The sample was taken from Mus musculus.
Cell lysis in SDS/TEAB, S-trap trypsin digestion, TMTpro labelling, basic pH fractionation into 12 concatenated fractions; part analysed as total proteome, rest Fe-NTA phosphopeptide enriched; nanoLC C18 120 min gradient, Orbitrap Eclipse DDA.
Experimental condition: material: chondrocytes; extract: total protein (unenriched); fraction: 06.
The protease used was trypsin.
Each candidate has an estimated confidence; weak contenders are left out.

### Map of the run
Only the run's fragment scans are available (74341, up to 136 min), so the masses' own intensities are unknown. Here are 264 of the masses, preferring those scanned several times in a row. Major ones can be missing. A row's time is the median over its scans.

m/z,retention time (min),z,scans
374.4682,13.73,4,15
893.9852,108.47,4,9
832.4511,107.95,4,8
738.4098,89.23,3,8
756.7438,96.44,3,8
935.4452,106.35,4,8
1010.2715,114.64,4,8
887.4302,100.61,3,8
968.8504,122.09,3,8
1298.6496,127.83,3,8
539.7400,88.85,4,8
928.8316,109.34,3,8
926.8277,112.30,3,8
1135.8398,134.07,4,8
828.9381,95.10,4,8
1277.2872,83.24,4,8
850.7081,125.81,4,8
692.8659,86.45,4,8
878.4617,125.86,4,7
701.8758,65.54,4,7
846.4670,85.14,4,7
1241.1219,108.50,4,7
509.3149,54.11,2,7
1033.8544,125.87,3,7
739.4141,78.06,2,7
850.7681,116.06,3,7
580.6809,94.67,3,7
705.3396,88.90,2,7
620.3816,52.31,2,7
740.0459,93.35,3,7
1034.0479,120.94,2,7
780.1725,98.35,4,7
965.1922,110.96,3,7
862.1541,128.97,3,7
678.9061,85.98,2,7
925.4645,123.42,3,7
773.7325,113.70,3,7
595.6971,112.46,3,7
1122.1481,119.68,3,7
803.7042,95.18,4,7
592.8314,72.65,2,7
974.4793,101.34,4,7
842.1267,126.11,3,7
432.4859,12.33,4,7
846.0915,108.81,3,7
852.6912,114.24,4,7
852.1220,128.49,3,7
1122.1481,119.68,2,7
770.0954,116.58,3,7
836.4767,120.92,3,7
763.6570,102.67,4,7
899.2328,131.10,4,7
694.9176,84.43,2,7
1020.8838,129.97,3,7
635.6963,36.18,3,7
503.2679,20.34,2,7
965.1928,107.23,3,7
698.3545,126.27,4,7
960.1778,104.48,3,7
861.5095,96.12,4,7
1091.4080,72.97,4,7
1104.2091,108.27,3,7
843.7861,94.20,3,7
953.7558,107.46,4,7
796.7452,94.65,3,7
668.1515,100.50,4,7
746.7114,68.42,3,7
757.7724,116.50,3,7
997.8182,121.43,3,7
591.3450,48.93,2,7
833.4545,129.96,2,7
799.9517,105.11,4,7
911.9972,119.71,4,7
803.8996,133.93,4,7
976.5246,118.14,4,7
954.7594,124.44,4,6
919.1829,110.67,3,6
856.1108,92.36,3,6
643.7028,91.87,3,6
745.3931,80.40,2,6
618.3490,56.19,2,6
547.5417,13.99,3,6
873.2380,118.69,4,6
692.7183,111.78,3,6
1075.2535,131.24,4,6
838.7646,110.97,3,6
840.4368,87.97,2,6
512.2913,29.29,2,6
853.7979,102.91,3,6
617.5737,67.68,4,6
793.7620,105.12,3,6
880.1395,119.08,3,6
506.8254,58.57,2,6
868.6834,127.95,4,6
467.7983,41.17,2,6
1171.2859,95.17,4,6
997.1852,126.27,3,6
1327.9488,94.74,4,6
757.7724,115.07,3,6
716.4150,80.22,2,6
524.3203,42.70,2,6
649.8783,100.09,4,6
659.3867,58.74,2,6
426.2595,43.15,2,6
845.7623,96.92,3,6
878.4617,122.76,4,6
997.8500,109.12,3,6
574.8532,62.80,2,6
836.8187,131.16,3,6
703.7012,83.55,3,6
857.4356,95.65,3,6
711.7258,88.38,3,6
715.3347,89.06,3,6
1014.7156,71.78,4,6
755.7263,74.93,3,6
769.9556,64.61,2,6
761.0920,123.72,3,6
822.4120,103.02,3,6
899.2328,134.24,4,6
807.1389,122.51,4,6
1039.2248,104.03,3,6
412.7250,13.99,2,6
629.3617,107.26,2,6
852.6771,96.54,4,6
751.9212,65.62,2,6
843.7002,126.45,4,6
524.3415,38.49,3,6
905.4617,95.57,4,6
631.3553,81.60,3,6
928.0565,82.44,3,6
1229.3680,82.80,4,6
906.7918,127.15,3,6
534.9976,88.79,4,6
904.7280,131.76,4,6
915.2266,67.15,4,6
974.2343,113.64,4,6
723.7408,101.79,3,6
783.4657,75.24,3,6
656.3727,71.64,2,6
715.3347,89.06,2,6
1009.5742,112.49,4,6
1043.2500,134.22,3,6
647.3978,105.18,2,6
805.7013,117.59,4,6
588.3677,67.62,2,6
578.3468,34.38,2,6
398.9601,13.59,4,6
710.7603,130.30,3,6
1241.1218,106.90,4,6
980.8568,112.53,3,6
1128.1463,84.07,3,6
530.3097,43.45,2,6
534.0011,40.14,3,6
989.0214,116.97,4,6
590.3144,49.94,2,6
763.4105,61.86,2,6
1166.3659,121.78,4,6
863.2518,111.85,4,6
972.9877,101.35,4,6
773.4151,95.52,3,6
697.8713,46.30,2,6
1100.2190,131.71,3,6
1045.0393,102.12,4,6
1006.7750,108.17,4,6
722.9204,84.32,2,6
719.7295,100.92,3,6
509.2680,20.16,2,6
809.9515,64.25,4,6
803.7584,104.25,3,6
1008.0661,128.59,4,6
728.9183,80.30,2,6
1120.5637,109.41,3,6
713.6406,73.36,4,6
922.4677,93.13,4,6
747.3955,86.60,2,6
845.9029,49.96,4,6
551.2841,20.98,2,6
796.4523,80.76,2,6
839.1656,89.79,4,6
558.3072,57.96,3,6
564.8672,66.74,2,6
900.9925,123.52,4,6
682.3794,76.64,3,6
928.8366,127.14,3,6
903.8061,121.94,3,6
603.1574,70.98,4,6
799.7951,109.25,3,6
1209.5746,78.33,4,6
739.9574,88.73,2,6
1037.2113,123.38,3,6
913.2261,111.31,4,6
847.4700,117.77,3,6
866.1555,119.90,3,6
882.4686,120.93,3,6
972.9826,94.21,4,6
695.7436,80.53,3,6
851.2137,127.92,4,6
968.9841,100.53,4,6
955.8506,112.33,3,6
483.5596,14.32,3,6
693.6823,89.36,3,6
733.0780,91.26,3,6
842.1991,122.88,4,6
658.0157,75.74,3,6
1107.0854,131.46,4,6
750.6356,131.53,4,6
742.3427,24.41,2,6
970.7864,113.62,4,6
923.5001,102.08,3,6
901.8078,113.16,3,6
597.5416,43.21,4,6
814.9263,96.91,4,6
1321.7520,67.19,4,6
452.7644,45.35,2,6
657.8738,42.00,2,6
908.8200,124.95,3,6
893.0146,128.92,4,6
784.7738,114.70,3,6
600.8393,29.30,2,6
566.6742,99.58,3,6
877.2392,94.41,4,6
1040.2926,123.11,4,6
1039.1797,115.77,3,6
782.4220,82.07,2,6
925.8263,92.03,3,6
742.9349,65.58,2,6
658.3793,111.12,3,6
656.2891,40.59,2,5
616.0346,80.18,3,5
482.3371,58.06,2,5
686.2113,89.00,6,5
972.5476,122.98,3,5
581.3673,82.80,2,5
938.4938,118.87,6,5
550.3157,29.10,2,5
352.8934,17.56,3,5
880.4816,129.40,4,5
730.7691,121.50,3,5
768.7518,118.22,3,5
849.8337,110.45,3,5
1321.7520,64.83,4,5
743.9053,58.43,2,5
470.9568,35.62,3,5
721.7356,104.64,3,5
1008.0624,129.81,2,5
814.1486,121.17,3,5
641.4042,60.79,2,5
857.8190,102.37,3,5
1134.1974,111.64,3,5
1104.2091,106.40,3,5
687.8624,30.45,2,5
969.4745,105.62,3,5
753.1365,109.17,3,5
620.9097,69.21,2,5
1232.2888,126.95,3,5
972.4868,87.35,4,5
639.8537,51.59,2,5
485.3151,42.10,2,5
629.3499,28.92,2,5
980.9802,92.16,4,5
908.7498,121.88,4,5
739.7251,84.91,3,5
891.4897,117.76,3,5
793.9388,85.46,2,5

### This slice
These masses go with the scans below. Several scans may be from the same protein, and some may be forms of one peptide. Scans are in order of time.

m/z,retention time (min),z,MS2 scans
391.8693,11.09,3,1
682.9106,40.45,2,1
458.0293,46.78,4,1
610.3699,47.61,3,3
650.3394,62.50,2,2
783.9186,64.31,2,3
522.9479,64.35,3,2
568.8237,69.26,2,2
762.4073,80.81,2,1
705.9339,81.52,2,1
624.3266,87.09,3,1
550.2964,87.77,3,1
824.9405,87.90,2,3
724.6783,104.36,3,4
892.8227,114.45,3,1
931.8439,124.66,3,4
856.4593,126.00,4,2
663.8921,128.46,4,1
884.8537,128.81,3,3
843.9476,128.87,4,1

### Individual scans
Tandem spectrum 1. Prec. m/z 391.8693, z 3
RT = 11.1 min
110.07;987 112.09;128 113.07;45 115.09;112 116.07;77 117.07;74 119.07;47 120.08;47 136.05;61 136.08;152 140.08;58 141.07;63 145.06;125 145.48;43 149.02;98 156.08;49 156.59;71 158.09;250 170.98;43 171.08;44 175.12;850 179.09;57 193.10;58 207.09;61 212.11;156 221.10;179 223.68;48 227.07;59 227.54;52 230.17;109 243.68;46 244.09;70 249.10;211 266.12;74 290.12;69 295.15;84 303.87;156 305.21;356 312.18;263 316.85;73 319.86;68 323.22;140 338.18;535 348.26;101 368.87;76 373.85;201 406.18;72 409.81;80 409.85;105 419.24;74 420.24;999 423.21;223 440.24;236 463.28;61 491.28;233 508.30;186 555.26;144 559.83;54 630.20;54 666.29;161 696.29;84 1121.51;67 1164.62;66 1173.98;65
Fragment matches:
175.12: y1
312.18: y2
156.59: y2^2
440.24: y3
555.26: y4
420.24: b1
491.28: b2
158.09: y1-NH3
295.15: y2-NH3
423.21: y3-NH3
212.11: y3-NH3^2
666.29: y5-NH3
463.28: a2
244.09: internal-QD
266.12: internal-QH
110.07: H immonium
112.09: R-NH3 immonium
305.21: intact tag
Best hit: [TMTpro]-DAQDQHR
Confidence: very high
Source protein: Protein transport protein Sec16A (Sec16a, E9QAT4)

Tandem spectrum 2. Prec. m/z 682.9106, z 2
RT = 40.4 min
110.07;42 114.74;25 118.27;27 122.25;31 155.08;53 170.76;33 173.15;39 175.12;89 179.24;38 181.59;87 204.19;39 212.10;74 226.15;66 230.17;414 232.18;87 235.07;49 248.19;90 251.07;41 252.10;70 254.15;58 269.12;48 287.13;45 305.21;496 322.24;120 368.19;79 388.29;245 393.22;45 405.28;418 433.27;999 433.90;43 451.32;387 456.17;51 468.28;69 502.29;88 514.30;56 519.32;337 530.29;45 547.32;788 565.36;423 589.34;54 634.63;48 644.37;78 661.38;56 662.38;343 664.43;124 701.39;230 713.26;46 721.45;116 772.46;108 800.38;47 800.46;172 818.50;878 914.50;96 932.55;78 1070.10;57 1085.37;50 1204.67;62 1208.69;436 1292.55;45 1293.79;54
Fragment matches:
451.32: y1
565.36: y2
664.43: y3
721.45: y4
818.50: y5
932.55: y6
433.27: b1
547.32: b2
644.37: b3
701.39: b4
800.46: b5
914.50: b6
530.29: b2-NH3
405.28: a1
519.32: a2
772.46: a5
155.08: internal-PG
212.10: internal-NP
254.15: internal-PGV
269.12: internal-NPG
368.19: internal-NPGV
305.21: intact tag
Best hit: [TMTpro]-QNPGVNK[TMTpro]
Confidence: very high
Source protein: Protein transport protein Sec16A (Sec16a, E9QAT4)

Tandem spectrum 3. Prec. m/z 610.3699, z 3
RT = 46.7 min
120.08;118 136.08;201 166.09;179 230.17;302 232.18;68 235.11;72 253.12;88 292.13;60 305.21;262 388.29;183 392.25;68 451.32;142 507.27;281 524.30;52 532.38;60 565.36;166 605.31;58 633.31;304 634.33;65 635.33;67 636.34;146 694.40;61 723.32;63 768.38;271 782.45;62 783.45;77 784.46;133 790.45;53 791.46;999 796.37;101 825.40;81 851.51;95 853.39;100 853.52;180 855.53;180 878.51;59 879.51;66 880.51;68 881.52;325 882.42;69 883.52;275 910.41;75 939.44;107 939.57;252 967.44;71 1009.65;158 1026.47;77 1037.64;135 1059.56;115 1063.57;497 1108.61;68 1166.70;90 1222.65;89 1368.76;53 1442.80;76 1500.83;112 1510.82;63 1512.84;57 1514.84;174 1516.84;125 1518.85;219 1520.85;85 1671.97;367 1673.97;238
Fragment matches:
451.32: y1
565.36: y2
694.40: y3
791.46: y4
392.25: b1
507.27: b2
939.57: b3
305.21: intact tag
Best hit: [TMTpro]-SDK[TMTpro]VPENK[TMTpro]
Confidence: very high
Source protein: Coatomer subunit gamma-1 (Copg1, Q9QZE5) (or a close relative)

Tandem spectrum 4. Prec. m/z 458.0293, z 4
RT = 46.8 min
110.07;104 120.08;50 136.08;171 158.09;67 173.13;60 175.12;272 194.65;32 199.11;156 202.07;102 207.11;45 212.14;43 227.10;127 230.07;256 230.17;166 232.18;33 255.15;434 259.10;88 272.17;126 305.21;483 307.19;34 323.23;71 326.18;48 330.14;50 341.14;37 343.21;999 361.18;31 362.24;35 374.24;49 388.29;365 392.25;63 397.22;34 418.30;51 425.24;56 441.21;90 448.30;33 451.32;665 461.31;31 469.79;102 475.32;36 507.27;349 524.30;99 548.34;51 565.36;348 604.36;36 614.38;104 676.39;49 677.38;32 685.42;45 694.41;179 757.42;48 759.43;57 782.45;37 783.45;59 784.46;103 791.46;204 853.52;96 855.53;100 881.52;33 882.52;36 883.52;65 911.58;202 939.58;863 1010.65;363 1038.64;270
Same neutral mass as scan 3, in a different charge state and at about the same time. Shared peaks include scan 3's b1, b2, b3, y1, y2, y3 and y4.
Fragment matches:
451.32: y1
565.36: y2
694.41: y3
791.46: y4
392.25: b1
507.27: b2
939.58: b3
1038.64: b4
548.34: y2-NH3
676.39: y3-H2O
677.38: y3-NH3
911.58: a3
1010.65: a4
341.14: internal-PEN
305.21: intact tag
Best hit: [TMTpro]-SDK[TMTpro]VPENK[TMTpro]
Confidence: very high
Source protein: Coatomer subunit gamma-1 (Copg1, Q9QZE5) (or a close relative)

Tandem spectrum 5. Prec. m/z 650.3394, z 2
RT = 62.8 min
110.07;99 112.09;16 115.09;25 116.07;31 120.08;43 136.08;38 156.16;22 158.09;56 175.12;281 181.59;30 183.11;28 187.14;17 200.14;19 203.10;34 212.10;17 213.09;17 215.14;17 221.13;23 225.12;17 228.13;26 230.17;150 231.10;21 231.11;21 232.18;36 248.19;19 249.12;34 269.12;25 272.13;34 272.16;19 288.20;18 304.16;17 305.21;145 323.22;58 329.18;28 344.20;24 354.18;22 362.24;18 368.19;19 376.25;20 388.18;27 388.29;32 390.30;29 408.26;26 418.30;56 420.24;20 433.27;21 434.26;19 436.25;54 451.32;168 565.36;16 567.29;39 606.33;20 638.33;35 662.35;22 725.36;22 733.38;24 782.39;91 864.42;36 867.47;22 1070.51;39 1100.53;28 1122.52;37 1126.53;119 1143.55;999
Fragment matches:
175.12: y1
304.16: y2
662.35: y6
733.38: y7
864.42: y8
436.25: b1
567.29: b2
638.33: b3
725.36: b4
782.39: b5
158.09: y1-NH3
388.18: y3-NH3
408.26: a1
272.16: internal-GLT
329.18: internal-ASGL
112.09: R-NH3 immonium
305.21: intact tag
Best hit: [TMTpro]-MMASGLTER
Confidence: very high
Source protein: ATP-binding cassette sub-family F member 2 (Abcf2, Q99LE6)

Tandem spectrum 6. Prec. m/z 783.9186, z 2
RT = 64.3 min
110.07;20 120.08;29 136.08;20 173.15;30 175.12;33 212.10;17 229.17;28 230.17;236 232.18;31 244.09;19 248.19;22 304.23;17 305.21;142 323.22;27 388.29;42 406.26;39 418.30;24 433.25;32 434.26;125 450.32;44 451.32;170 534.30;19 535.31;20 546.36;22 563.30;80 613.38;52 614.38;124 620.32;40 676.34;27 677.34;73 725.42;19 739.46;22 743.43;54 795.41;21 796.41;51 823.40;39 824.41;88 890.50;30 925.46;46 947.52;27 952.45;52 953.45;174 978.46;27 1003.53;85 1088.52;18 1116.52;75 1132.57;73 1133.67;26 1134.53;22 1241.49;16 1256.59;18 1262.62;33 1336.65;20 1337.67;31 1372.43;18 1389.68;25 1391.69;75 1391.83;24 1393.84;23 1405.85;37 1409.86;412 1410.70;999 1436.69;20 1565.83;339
Fragment matches:
451.32: y1
614.38: y2
743.43: y3
890.50: y4
947.52: y5
434.26: b1
563.30: b2
620.32: b3
677.34: b4
824.41: b5
953.45: b6
1116.52: b7
725.42: y3-H2O
406.26: a1
535.31: a2
796.41: a5
925.46: a6
1088.52: a7
244.09: internal-EGG
120.08: F immonium
136.08: Y immonium
305.21: intact tag
Best hit: [TMTpro]-EEGGFEYK[TMTpro]
Confidence: very high
Source protein: Coatomer subunit gamma-1 (Copg1, Q9QZE5)

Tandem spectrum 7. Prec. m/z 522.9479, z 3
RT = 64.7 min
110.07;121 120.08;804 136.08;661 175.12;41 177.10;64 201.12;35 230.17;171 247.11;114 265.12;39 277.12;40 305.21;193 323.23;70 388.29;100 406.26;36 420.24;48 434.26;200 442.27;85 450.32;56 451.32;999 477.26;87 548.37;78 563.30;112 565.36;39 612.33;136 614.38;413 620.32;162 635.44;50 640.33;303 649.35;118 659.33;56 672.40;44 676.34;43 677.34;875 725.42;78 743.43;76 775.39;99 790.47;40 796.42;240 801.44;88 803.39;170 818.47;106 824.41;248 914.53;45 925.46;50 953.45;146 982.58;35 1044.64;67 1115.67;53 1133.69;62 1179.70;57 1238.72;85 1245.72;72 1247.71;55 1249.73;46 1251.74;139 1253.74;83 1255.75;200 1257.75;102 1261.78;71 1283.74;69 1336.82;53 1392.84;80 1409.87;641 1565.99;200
The same neutral mass as scan 6, in a different charge state and at about the same time. Shared peaks include that scan's b2, b3, b4, b5, b6, y1, y2 and y3.
Fragment matches:
451.32: y1
614.38: y2
743.43: y3
434.26: b1
563.30: b2
620.32: b3
677.34: b4
824.41: b5
953.45: b6
725.42: y3-H2O
659.33: b4-H2O
406.26: a1
649.35: a4
796.42: a5
925.46: a6
277.12: internal-FE
120.08: F immonium
136.08: Y immonium
305.21: intact tag
Best hit: [TMTpro]-EEGGFEYK[TMTpro]
Confidence: very high
Source protein: Coatomer subunit gamma-1 (Copg1, Q9QZE5)

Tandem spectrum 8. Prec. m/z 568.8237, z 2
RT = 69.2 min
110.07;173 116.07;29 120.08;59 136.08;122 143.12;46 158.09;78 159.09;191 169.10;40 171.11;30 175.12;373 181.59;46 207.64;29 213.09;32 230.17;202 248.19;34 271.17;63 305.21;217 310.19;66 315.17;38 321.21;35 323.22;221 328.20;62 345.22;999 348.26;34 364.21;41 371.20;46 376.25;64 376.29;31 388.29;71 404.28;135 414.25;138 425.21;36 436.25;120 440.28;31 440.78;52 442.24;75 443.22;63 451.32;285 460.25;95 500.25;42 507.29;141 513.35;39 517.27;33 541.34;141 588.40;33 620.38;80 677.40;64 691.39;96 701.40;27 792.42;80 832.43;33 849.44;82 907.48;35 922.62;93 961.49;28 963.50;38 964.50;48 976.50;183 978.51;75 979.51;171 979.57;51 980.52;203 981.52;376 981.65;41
Fragment matches:
175.12: y1
345.22: y3
460.25: y4
517.27: y5
701.40: y7
436.25: b1
507.29: b2
620.38: b3
677.40: b4
792.42: b5
849.44: b6
158.09: y1-NH3
271.17: y2-NH3
328.20: y3-NH3
442.24: y4-H2O
443.22: y4-NH3
500.25: y5-NH3
305.21: intact tag
Best hit: [TMTpro]-MALGN[Deamidated]GLR
Confidence: very high
Source protein: Long-chain fatty acid transport protein 4 (Slc27a4, Q91VE0)

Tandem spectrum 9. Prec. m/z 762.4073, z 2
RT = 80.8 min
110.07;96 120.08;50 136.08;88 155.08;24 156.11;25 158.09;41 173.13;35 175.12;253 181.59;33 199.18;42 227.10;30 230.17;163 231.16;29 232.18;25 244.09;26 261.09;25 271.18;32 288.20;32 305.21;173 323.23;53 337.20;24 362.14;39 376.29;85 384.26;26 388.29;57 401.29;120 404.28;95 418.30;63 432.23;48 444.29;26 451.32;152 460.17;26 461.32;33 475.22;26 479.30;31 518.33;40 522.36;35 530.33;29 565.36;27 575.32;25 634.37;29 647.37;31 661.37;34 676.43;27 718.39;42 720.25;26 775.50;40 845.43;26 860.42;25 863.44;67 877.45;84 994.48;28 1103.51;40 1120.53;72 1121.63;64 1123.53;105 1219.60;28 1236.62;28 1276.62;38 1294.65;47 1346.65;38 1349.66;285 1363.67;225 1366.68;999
Fragment matches:
175.12: y1
288.20: y2
401.29: y3
530.33: y4
661.37: y5
877.45: y7
1120.53: y9
404.28: b1
518.33: b2
647.37: b3
863.44: b5
994.48: b6
1123.53: b7
1236.62: b8
158.09: y1-NH3
271.18: y2-NH3
384.26: y3-NH3
860.42: y7-NH3
1103.51: y9-NH3
845.43: b5-H2O
376.29: a1
362.14: internal-TME
460.17: internal-NEDT
475.22: internal-TMEL
305.21: intact tag
Best hit: [TMTpro]-VNEDTMELIR
Confidence: very high
Source protein: Long-chain fatty acid transport protein 4 (Slc27a4, Q91VE0)

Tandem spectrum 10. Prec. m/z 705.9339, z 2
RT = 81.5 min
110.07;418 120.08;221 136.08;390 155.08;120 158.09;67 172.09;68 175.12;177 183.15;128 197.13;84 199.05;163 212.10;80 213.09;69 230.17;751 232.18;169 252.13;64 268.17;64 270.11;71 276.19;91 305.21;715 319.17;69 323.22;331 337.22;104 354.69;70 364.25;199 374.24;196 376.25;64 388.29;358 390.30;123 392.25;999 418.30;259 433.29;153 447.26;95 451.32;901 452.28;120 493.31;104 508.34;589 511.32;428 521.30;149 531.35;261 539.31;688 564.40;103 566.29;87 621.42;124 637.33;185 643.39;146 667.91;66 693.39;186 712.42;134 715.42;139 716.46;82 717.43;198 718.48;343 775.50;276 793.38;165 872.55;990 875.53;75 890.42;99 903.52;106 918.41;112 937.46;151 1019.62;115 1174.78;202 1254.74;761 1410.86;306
Fragment matches:
451.32: y1
508.34: y2
621.42: y3
718.48: y4
775.50: y5
872.55: y6
1019.62: y7
392.25: b1
539.31: b2
693.39: b4
903.52: b6
521.30: b2-H2O
364.25: a1
511.32: a2
875.53: a6
1410.86: parent
155.08: internal-PG
252.13: internal-PGP
268.17: internal-GPL
120.08: F immonium
305.21: intact tag
Best hit: [TMTpro]-SFPGPLGK[TMTpro]
Confidence: very high
Source protein: Protein transport protein Sec16A (Sec16a, E9QAT4)

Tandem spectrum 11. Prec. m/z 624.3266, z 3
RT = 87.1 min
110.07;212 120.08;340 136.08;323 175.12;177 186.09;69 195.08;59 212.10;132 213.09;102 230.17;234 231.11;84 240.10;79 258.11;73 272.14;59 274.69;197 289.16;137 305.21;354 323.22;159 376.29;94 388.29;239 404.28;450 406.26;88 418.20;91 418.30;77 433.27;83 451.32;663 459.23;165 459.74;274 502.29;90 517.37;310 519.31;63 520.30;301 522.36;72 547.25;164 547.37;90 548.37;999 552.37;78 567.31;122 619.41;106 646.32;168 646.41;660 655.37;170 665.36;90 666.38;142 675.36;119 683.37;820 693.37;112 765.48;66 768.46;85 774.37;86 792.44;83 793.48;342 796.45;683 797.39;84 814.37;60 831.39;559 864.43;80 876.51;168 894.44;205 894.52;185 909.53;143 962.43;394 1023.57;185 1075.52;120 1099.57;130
Fragment matches:
175.12: y1
289.16: y2
418.20: y3
547.25: y4
646.32: y5
774.37: y6
831.39: y7
962.43: y8
1075.52: y9
433.27: b2
520.30: b3
683.37: b4
796.45: b5
909.53: b6
272.14: y2-NH3
814.37: y7-NH3
502.29: b3-H2O
665.36: b4-H2O
655.37: a4
768.46: a5
136.08: Y immonium
305.21: intact tag
Best hit: [TMTpro]-GASYLLMGQVEENR
Confidence: very high
Source protein: Procollagen C-endopeptidase enhancer 1 (Pcolce, Q61398)

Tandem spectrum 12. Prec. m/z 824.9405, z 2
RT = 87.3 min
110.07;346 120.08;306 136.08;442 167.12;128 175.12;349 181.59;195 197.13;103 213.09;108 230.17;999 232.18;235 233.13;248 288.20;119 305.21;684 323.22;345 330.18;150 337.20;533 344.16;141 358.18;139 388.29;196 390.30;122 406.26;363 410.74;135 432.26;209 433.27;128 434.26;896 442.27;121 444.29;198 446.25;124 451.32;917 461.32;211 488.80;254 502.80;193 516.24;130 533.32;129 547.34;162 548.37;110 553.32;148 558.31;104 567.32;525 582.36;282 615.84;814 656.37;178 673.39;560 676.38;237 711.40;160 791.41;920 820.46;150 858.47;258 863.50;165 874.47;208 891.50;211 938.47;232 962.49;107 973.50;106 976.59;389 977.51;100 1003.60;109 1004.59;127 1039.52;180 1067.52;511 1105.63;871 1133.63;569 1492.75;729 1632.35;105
Fragment matches:
451.32: y1
582.36: y2
711.40: y3
858.47: y4
973.50: y5
434.26: b1
547.34: b2
676.38: b3
791.41: b4
938.47: b5
1067.52: b6
406.26: a1
1039.52: a6
120.08: F immonium
305.21: intact tag
Best hit: [TMTpro]-ELEDFEMK[TMTpro]
Confidence: very high
Source protein: ATP-binding cassette sub-family F member 2 (Abcf2, Q99LE6)

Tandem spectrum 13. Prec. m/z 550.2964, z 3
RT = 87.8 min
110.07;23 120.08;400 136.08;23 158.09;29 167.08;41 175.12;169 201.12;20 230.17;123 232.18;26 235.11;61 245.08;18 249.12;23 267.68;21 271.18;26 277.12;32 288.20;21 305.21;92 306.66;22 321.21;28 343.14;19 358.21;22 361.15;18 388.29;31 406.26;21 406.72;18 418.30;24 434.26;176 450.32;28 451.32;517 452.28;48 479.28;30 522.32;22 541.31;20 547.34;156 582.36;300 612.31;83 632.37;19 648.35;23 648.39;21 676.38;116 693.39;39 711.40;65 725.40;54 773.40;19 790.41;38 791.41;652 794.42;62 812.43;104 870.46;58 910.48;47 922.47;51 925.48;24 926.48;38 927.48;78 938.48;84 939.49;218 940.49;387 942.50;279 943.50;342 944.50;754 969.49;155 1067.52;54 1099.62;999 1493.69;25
Same neutral mass as scan 12, in a different charge state and at about the same time. The peaks in common include that scan's b2, b3, b4, b5, b6, y1, y2 and y3.
Fragment matches:
451.32: y1
582.36: y2
711.40: y3
434.26: b1
547.34: b2
676.38: b3
791.41: b4
938.48: b5
1067.52: b6
693.39: y3-H2O
773.40: b4-H2O
406.26: a1
648.39: a3
910.48: a5
120.08: F immonium
305.21: intact tag
Best hit: [TMTpro]-ELEDFEMK[TMTpro]
Confidence: very high
Source protein: ATP-binding cassette sub-family F member 2 (Abcf2, Q99LE6)

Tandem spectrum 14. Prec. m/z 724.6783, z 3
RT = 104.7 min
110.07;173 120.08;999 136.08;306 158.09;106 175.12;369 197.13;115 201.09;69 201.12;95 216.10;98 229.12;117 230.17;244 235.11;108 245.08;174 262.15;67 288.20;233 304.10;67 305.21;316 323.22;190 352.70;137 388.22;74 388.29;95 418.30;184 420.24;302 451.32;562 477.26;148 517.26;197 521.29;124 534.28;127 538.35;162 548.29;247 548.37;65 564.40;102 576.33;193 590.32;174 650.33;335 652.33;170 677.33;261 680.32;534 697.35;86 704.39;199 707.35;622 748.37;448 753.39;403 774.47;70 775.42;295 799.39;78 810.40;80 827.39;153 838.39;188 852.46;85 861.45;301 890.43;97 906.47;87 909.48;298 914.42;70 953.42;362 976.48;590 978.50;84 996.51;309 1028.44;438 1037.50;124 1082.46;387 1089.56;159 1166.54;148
Fragment matches:
175.12: y1
288.20: y2
548.29: y4
677.33: y5
748.37: y6
861.45: y7
976.48: y8
1089.56: y9
420.24: b1
521.29: b2
650.33: b3
707.35: b4
838.39: b5
953.42: b6
1082.46: b7
158.09: y1-NH3
810.40: a5
304.10: internal-GMD
305.21: intact tag
Best hit: [TMTpro]-DTEGMDEIDLAEMELR at M+1
Confidence: very high
Source protein: Plasma membrane calcium-transporting ATPase 4 (Atp2b4, Q6Q477)

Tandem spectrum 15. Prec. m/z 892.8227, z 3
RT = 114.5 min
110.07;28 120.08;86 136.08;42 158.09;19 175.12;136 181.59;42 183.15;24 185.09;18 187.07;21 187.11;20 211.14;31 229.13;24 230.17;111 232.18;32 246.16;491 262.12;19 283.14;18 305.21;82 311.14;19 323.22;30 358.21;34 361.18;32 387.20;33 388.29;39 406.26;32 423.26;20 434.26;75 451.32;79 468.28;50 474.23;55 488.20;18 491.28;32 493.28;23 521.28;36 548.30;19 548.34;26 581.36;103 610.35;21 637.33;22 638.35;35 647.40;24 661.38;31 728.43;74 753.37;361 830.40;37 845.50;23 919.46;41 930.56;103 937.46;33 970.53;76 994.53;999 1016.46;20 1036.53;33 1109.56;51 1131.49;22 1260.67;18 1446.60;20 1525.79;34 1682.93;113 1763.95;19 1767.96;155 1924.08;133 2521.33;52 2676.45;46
Fragment matches:
175.12: y1
246.16: y2
361.18: y3
637.33: y5
994.53: y8
1109.56: y9
1924.08: y14
434.26: b1
491.28: b2
638.35: b3
753.37: b4
937.46: b6
1036.53: b7
1682.93: b10
158.09: y1-NH3
229.13: y2-NH3
406.26: a1
610.35: a3
2676.45: parent
183.15: internal-PL-CO
185.09: internal-PS
187.07: internal-DA
187.11: internal-SV
211.14: internal-PL
283.14: internal-FY-CO
311.14: internal-FY
358.21: internal-PLF
521.28: internal-PLFY
548.34: internal-K[TMTpro]D
647.40: internal-VK[TMTpro]D
930.56: internal-PSVVK[TMTpro]D
120.08: F immonium
136.08: Y immonium
305.21: intact tag
Best hit: [TMTpro]-EGFDPSVVK[TMTpro]DPLFYLDAR
Confidence: very high
Source protein: Long-chain fatty acid transport protein 4 (Slc27a4, Q91VE0)

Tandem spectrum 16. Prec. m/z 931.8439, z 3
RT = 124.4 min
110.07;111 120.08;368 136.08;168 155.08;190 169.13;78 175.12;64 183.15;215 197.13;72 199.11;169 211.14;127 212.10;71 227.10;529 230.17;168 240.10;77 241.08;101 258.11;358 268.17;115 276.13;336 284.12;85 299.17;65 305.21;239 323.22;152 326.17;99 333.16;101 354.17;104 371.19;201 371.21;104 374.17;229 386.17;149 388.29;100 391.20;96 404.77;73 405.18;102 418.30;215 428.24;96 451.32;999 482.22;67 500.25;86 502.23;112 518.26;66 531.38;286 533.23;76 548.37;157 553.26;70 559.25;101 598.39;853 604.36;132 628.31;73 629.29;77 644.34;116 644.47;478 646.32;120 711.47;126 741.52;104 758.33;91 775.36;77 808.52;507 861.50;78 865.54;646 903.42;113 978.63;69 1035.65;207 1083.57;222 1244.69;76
Fragment matches:
451.32: y1
598.39: y2
711.47: y3
808.52: y4
404.77: y4^2
865.54: y5
978.63: y6
1035.65: y7
258.11: b2
371.19: b3
518.26: b4
646.32: b5
775.36: b6
903.42: b7
240.10: b2-H2O
241.08: b2-NH3
354.17: b3-NH3
500.25: b4-H2O
628.31: b5-H2O
629.29: b5-NH3
758.33: b6-NH3
155.08: internal-GP
169.13: internal-VP-CO
183.15: internal-PL-CO
197.13: internal-VP
199.11: internal-PE-CO
211.14: internal-PL
227.10: internal-PE
268.17: internal-AVP
276.13: internal-FQ
299.17: internal-QGL
326.17: internal-VPE
333.16: internal-FQG
374.17: internal-PEF
386.17: internal-QEQ
405.18: internal-FQE
502.23: internal-PEFQ
533.23: internal-FQEQ
559.25: internal-PEFQG
120.08: F immonium
305.21: intact tag
Best hit: QEIFQEQLAAVPEFQGLGPLFK[TMTpro]
Confidence: very high
Source protein: Coatomer subunit gamma-1 (Copg1, Q9QZE5)

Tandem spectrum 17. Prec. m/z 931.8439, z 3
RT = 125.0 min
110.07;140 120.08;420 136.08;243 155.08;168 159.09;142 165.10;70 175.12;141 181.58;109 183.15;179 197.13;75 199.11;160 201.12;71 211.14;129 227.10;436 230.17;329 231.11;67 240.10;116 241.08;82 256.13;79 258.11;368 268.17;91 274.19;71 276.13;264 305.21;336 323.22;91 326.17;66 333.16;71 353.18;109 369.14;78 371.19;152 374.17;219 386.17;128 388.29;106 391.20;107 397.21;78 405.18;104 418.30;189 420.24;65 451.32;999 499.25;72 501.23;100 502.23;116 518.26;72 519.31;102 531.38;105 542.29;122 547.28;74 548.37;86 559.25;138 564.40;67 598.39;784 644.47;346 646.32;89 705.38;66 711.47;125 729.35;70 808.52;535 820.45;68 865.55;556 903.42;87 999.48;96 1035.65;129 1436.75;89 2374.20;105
The same precursor as scan 16. Shared peaks include scan 16's b5, b7, y1, y2, y3, y4, y5 and y7.
Fragment matches:
451.32: y1
598.39: y2
711.47: y3
808.52: y4
865.55: y5
1035.65: y7
258.11: b2
371.19: b3
518.26: b4
646.32: b5
903.42: b7
240.10: b2-H2O
241.08: b2-NH3
353.18: b3-H2O
501.23: b4-NH3
999.48: b8-NH3
155.08: internal-GP
183.15: internal-PL-CO
197.13: internal-VP
199.11: internal-PE-CO
211.14: internal-PL
227.10: internal-PE
268.17: internal-AVP
276.13: internal-FQ
326.17: internal-VPE
333.16: internal-FQG
374.17: internal-PEF
386.17: internal-QEQ
397.21: internal-AVPE
405.18: internal-FQE
499.25: internal-QEQL
502.23: internal-PEFQ
559.25: internal-PEFQG
120.08: F immonium
305.21: intact tag
Best hit: QEIFQEQLAAVPEFQGLGPLFK[TMTpro]
Confidence: very high
Source protein: Coatomer subunit gamma-1 (Copg1, Q9QZE5)

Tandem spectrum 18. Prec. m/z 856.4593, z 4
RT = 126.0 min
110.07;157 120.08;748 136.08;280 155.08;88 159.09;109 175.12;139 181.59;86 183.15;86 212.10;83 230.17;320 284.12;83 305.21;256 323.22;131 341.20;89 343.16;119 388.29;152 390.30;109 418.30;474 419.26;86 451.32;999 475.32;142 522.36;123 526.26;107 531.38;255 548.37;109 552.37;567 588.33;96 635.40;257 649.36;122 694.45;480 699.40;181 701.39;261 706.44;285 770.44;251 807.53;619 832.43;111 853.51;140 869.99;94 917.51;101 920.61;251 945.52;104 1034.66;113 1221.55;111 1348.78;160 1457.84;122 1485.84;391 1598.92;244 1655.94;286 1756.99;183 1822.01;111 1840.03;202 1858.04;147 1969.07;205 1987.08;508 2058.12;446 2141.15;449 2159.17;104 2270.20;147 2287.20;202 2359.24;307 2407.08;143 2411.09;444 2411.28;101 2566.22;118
Fragment matches:
451.32: y1
552.37: y2
699.40: y3
770.44: y4
917.51: y5
418.30: b1
531.38: b2
694.45: b3
807.53: b4
920.61: b5
1034.66: b6
1348.78: b9
1485.84: b10
1598.92: b11
1655.94: b12
1756.99: b13
1858.04: b14
1987.08: b15
2058.12: b16
2159.17: b17
2359.24: b19
635.40: y3-CH4SO
341.20: y3-H2O^2
706.44: y4-CH4SO
853.51: y5-CH4SO
869.99: b13-H2O^2
1840.03: b14-H2O
1969.07: b15-H2O
2141.15: b17-H2O
2270.20: b18-H2O
390.30: a1
1457.84: a10
110.07: H immonium
120.08: F immonium
136.08: Y immonium
305.21: intact tag
Best hit: [TMTpro]-ILYLINQGEHLGTTEATEAFFAM[Oxidation]TK[TMTpro]
Confidence: very high
Source protein: Coatomer subunit gamma-1 (Copg1, Q9QZE5)

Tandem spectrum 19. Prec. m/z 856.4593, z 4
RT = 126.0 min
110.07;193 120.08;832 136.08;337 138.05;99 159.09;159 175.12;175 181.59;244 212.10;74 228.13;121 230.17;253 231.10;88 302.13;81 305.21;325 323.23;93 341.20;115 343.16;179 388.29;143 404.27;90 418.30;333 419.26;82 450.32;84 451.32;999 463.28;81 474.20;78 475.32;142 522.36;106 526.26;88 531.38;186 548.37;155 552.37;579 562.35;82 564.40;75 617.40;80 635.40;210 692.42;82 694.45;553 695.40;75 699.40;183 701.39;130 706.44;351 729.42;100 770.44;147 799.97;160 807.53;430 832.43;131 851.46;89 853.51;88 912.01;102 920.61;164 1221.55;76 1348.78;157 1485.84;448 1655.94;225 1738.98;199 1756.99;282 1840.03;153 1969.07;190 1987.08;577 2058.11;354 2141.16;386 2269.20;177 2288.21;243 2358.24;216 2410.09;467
Same precursor as scan 18 and at about the same time. The peaks in common include that scan's b12, b13, b15, b16, y1, y2, y3 and y4.
Fragment matches:
451.32: y1
552.37: y2
699.40: y3
770.44: y4
418.30: b1
531.38: b2
694.45: b3
807.53: b4
920.61: b5
1348.78: b9
1485.84: b10
799.97: b11^2
1655.94: b12
1756.99: b13
1987.08: b15
2058.11: b16
2288.21: b18
635.40: y3-CH4SO
341.20: y3-H2O^2
706.44: y4-CH4SO
853.51: y5-CH4SO
1738.98: b13-H2O
1840.03: b14-H2O
1969.07: b15-H2O
2141.16: b17-H2O
228.13: internal-IN
231.10: internal-TE
302.13: internal-TEA
110.07: H immonium
120.08: F immonium
136.08: Y immonium
305.21: intact tag
Best hit: [TMTpro]-ILYLINQGEHLGTTEATEAFFAM[Oxidation]TK[TMTpro]
Confidence: very high
Source protein: Coatomer subunit gamma-1 (Copg1, Q9QZE5)

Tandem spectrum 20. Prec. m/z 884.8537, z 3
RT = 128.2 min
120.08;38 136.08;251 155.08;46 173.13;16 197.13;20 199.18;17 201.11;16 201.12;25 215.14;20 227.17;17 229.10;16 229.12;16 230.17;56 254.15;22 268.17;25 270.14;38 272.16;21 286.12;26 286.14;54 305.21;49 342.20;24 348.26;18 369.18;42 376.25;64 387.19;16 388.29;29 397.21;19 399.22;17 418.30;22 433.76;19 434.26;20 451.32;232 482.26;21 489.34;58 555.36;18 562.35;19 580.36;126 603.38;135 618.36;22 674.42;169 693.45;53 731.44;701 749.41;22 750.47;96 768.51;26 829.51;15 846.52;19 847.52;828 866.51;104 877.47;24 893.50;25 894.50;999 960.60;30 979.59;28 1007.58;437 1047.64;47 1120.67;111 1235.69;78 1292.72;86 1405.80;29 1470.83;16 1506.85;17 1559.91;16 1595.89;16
Fragment matches:
451.32: y1
580.36: y2
693.45: y3
750.47: y4
847.52: y5
960.60: y6
1047.64: y7
376.25: b1
489.34: b2
603.38: b3
674.42: b4
731.44: b5
894.50: b6
1007.58: b7
1120.67: b8
1235.69: b9
1292.72: b10
1405.80: b11
1506.85: b12
562.35: y2-H2O
829.51: y5-H2O
877.47: b6-NH3
348.26: a1
866.51: a6
979.59: a7
155.08: internal-PG
173.13: internal-TV-CO
197.13: internal-LT-H2O
199.18: internal-IL-CO
201.12: internal-TV
215.14: internal-LT
227.17: internal-IL
229.12: internal-LN[Deamidated]
254.15: internal-GLT-H2O
268.17: internal-IPG
272.16: internal-GLT
286.14: internal-LN[Deamidated]G
342.20: internal-ILN[Deamidated]
387.19: internal-N[Deamidated]GLT
397.21: internal-PGLE
399.22: internal-ILN[Deamidated]G
136.08: Y immonium
305.21: intact tag
Best hit: [TMTpro]-ALNAGYILN[Deamidated]GLTVSIPGLEK[TMTpro]
Confidence: very high
Source protein: Coatomer subunit gamma-1 (Copg1, Q9QZE5)

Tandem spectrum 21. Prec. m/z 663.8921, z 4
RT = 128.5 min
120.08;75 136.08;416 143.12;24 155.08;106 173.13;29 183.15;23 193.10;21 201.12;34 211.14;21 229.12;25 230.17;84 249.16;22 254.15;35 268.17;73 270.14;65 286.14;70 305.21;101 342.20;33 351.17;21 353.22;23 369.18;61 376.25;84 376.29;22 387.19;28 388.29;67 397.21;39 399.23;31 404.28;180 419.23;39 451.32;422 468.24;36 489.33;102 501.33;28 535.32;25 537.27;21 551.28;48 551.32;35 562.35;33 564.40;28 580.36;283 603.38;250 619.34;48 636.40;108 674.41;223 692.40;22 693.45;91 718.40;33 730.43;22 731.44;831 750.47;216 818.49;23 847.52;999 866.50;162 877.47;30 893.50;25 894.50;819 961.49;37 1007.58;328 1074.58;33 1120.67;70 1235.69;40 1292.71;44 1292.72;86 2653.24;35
Same neutral mass as scan 20, at another charge and at about the same time. Recurring here: scan 20's b8, b9, b10, y1, y2, y3, y4 and y5.
Fragment matches:
451.32: y1
580.36: y2
693.45: y3
750.47: y4
847.52: y5
376.25: b1
489.33: b2
603.38: b3
674.41: b4
731.44: b5
894.50: b6
1007.58: b7
1120.67: b8
1235.69: b9
1292.71: b10
562.35: y2-H2O
877.47: b6-NH3
866.50: a6
155.08: internal-PG
173.13: internal-TV-CO
183.15: internal-IP-CO
201.12: internal-TV
211.14: internal-IP
229.12: internal-LN[Deamidated]
268.17: internal-IPG
286.14: internal-LN[Deamidated]G
342.20: internal-ILN[Deamidated]
387.19: internal-N[Deamidated]GLT
397.21: internal-PGLE
399.23: internal-ILN[Deamidated]G
136.08: Y immonium
305.21: intact tag
Best hit: [TMTpro]-ALNAGYILN[Deamidated]GLTVSIPGLEK[TMTpro]
Confidence: high
Source protein: Coatomer subunit gamma-1 (Copg1, Q9QZE5)

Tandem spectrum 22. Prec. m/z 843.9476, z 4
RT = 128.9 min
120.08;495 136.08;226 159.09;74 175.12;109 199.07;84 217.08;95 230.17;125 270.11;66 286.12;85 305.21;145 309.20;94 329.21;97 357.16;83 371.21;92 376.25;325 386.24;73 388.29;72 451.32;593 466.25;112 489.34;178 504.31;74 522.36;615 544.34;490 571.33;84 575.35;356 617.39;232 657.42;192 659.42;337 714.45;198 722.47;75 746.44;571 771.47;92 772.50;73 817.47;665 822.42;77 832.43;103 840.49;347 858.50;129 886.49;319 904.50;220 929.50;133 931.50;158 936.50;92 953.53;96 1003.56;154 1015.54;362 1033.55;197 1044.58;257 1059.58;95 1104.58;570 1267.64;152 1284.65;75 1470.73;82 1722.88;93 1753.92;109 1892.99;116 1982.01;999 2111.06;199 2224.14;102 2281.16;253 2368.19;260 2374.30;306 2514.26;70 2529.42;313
Fragment matches:
175.12: y1
571.33: y4
953.53: y7
1284.65: y10
1470.73: y11
1753.92: y14
1982.01: y16
2111.06: y17
2224.14: y18
2281.16: y19
2368.19: y20
376.25: b1
544.34: b3
657.42: b4
714.45: b5
771.47: b6
858.50: b7
936.50: y7-NH3
840.49: b7-H2O
286.12: internal-PMG
120.08: F immonium
159.09: W immonium
305.21: intact tag
Best hit: [TMTpro]-APALGGSFSGLEPMGLLWAMEPERPLWR
Confidence: very high
Source protein: Acyl-coenzyme A thioesterase 2, mitochondrial (Acot2, Q9QYR9)
Probable co-eluting peptide: [TMTpro]-QAAPC[Carbamidomethyl]VLFFDELDSIAK[TMTpro], 3+, precursor 844.79. Ions: y1 451.32, b2 504.31, y2 522.36, b3 575.35, y4 722.47, b5 832.43, b6 931.50, b7 1044.58

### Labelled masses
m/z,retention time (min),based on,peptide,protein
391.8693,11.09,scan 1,[TMTpro]-DAQDQHR,Sec16a
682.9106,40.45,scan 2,[TMTpro]-QNPGVNK[TMTpro],Sec16a
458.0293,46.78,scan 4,[TMTpro]-SDK[TMTpro]VPENK[TMTpro],Copg1 (or a close relative)
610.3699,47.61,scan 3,[TMTpro]-SDK[TMTpro]VPENK[TMTpro],Copg1 (or a close relative)
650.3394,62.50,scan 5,[TMTpro]-MMASGLTER,Abcf2
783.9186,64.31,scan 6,[TMTpro]-EEGGFEYK[TMTpro],Copg1
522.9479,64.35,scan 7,[TMTpro]-EEGGFEYK[TMTpro],Copg1
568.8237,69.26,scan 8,[TMTpro]-MALGN[Deamidated]GLR,Slc27a4
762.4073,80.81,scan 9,[TMTpro]-VNEDTMELIR,Slc27a4
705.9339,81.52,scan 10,[TMTpro]-SFPGPLGK[TMTpro],Sec16a
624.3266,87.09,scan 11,[TMTpro]-GASYLLMGQVEENR,Pcolce
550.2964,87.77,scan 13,[TMTpro]-ELEDFEMK[TMTpro],Abcf2
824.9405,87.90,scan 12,[TMTpro]-ELEDFEMK[TMTpro],Abcf2
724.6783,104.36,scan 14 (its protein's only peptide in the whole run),[TMTpro]-DTEGMDEIDLAEMELR at M+1,Atp2b4 (rests on one peptide)
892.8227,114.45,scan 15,[TMTpro]-EGFDPSVVK[TMTpro]DPLFYLDAR,Slc27a4
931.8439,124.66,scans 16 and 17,QEIFQEQLAAVPEFQGLGPLFK[TMTpro],Copg1
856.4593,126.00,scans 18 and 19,[TMTpro]-ILYLINQGEHLGTTEATEAFFAM[Oxidation]TK[TMTpro],Copg1
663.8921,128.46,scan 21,[TMTpro]-ALNAGYILN[Deamidated]GLTVSIPGLEK[TMTpro],Copg1
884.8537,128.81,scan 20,[TMTpro]-ALNAGYILN[Deamidated]GLTVSIPGLEK[TMTpro],Copg1
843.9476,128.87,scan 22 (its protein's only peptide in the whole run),[TMTpro]-APALGGSFSGLEPMGLLWAMEPERPLWR,Acot2 (rests on one peptide)

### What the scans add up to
- Scans 1, 2 and 10: 3 peptides of Protein transport protein Sec16A (Sec16a, E9QAT4). These scans cover residues 316-322, 1065-1071 and 1511-1518 of its 2357 residues.
- Scans 3, 4, 6, 7, 16, 17, 18, 19, 20 and 21: 5 peptides of Coatomer subunit gamma-1 (Copg1, Q9QZE5). These scans cover residues 51-75, 407-414, 541-560, 610-631 and 816-823 of its 874 residues. 1 of the peptides could also come from a close relative.
- Scans 5, 12 and 13: 2 peptides of ATP-binding cassette sub-family F member 2 (Abcf2, Q99LE6). These scans cover residues 64-71 and 371-379 of its 628 residues.
- Scans 8, 9 and 15: 3 peptides of Long-chain fatty acid transport protein 4 (Slc27a4, Q91VE0). These scans cover residues 357-364, 421-430 and 604-621 of its 643 residues.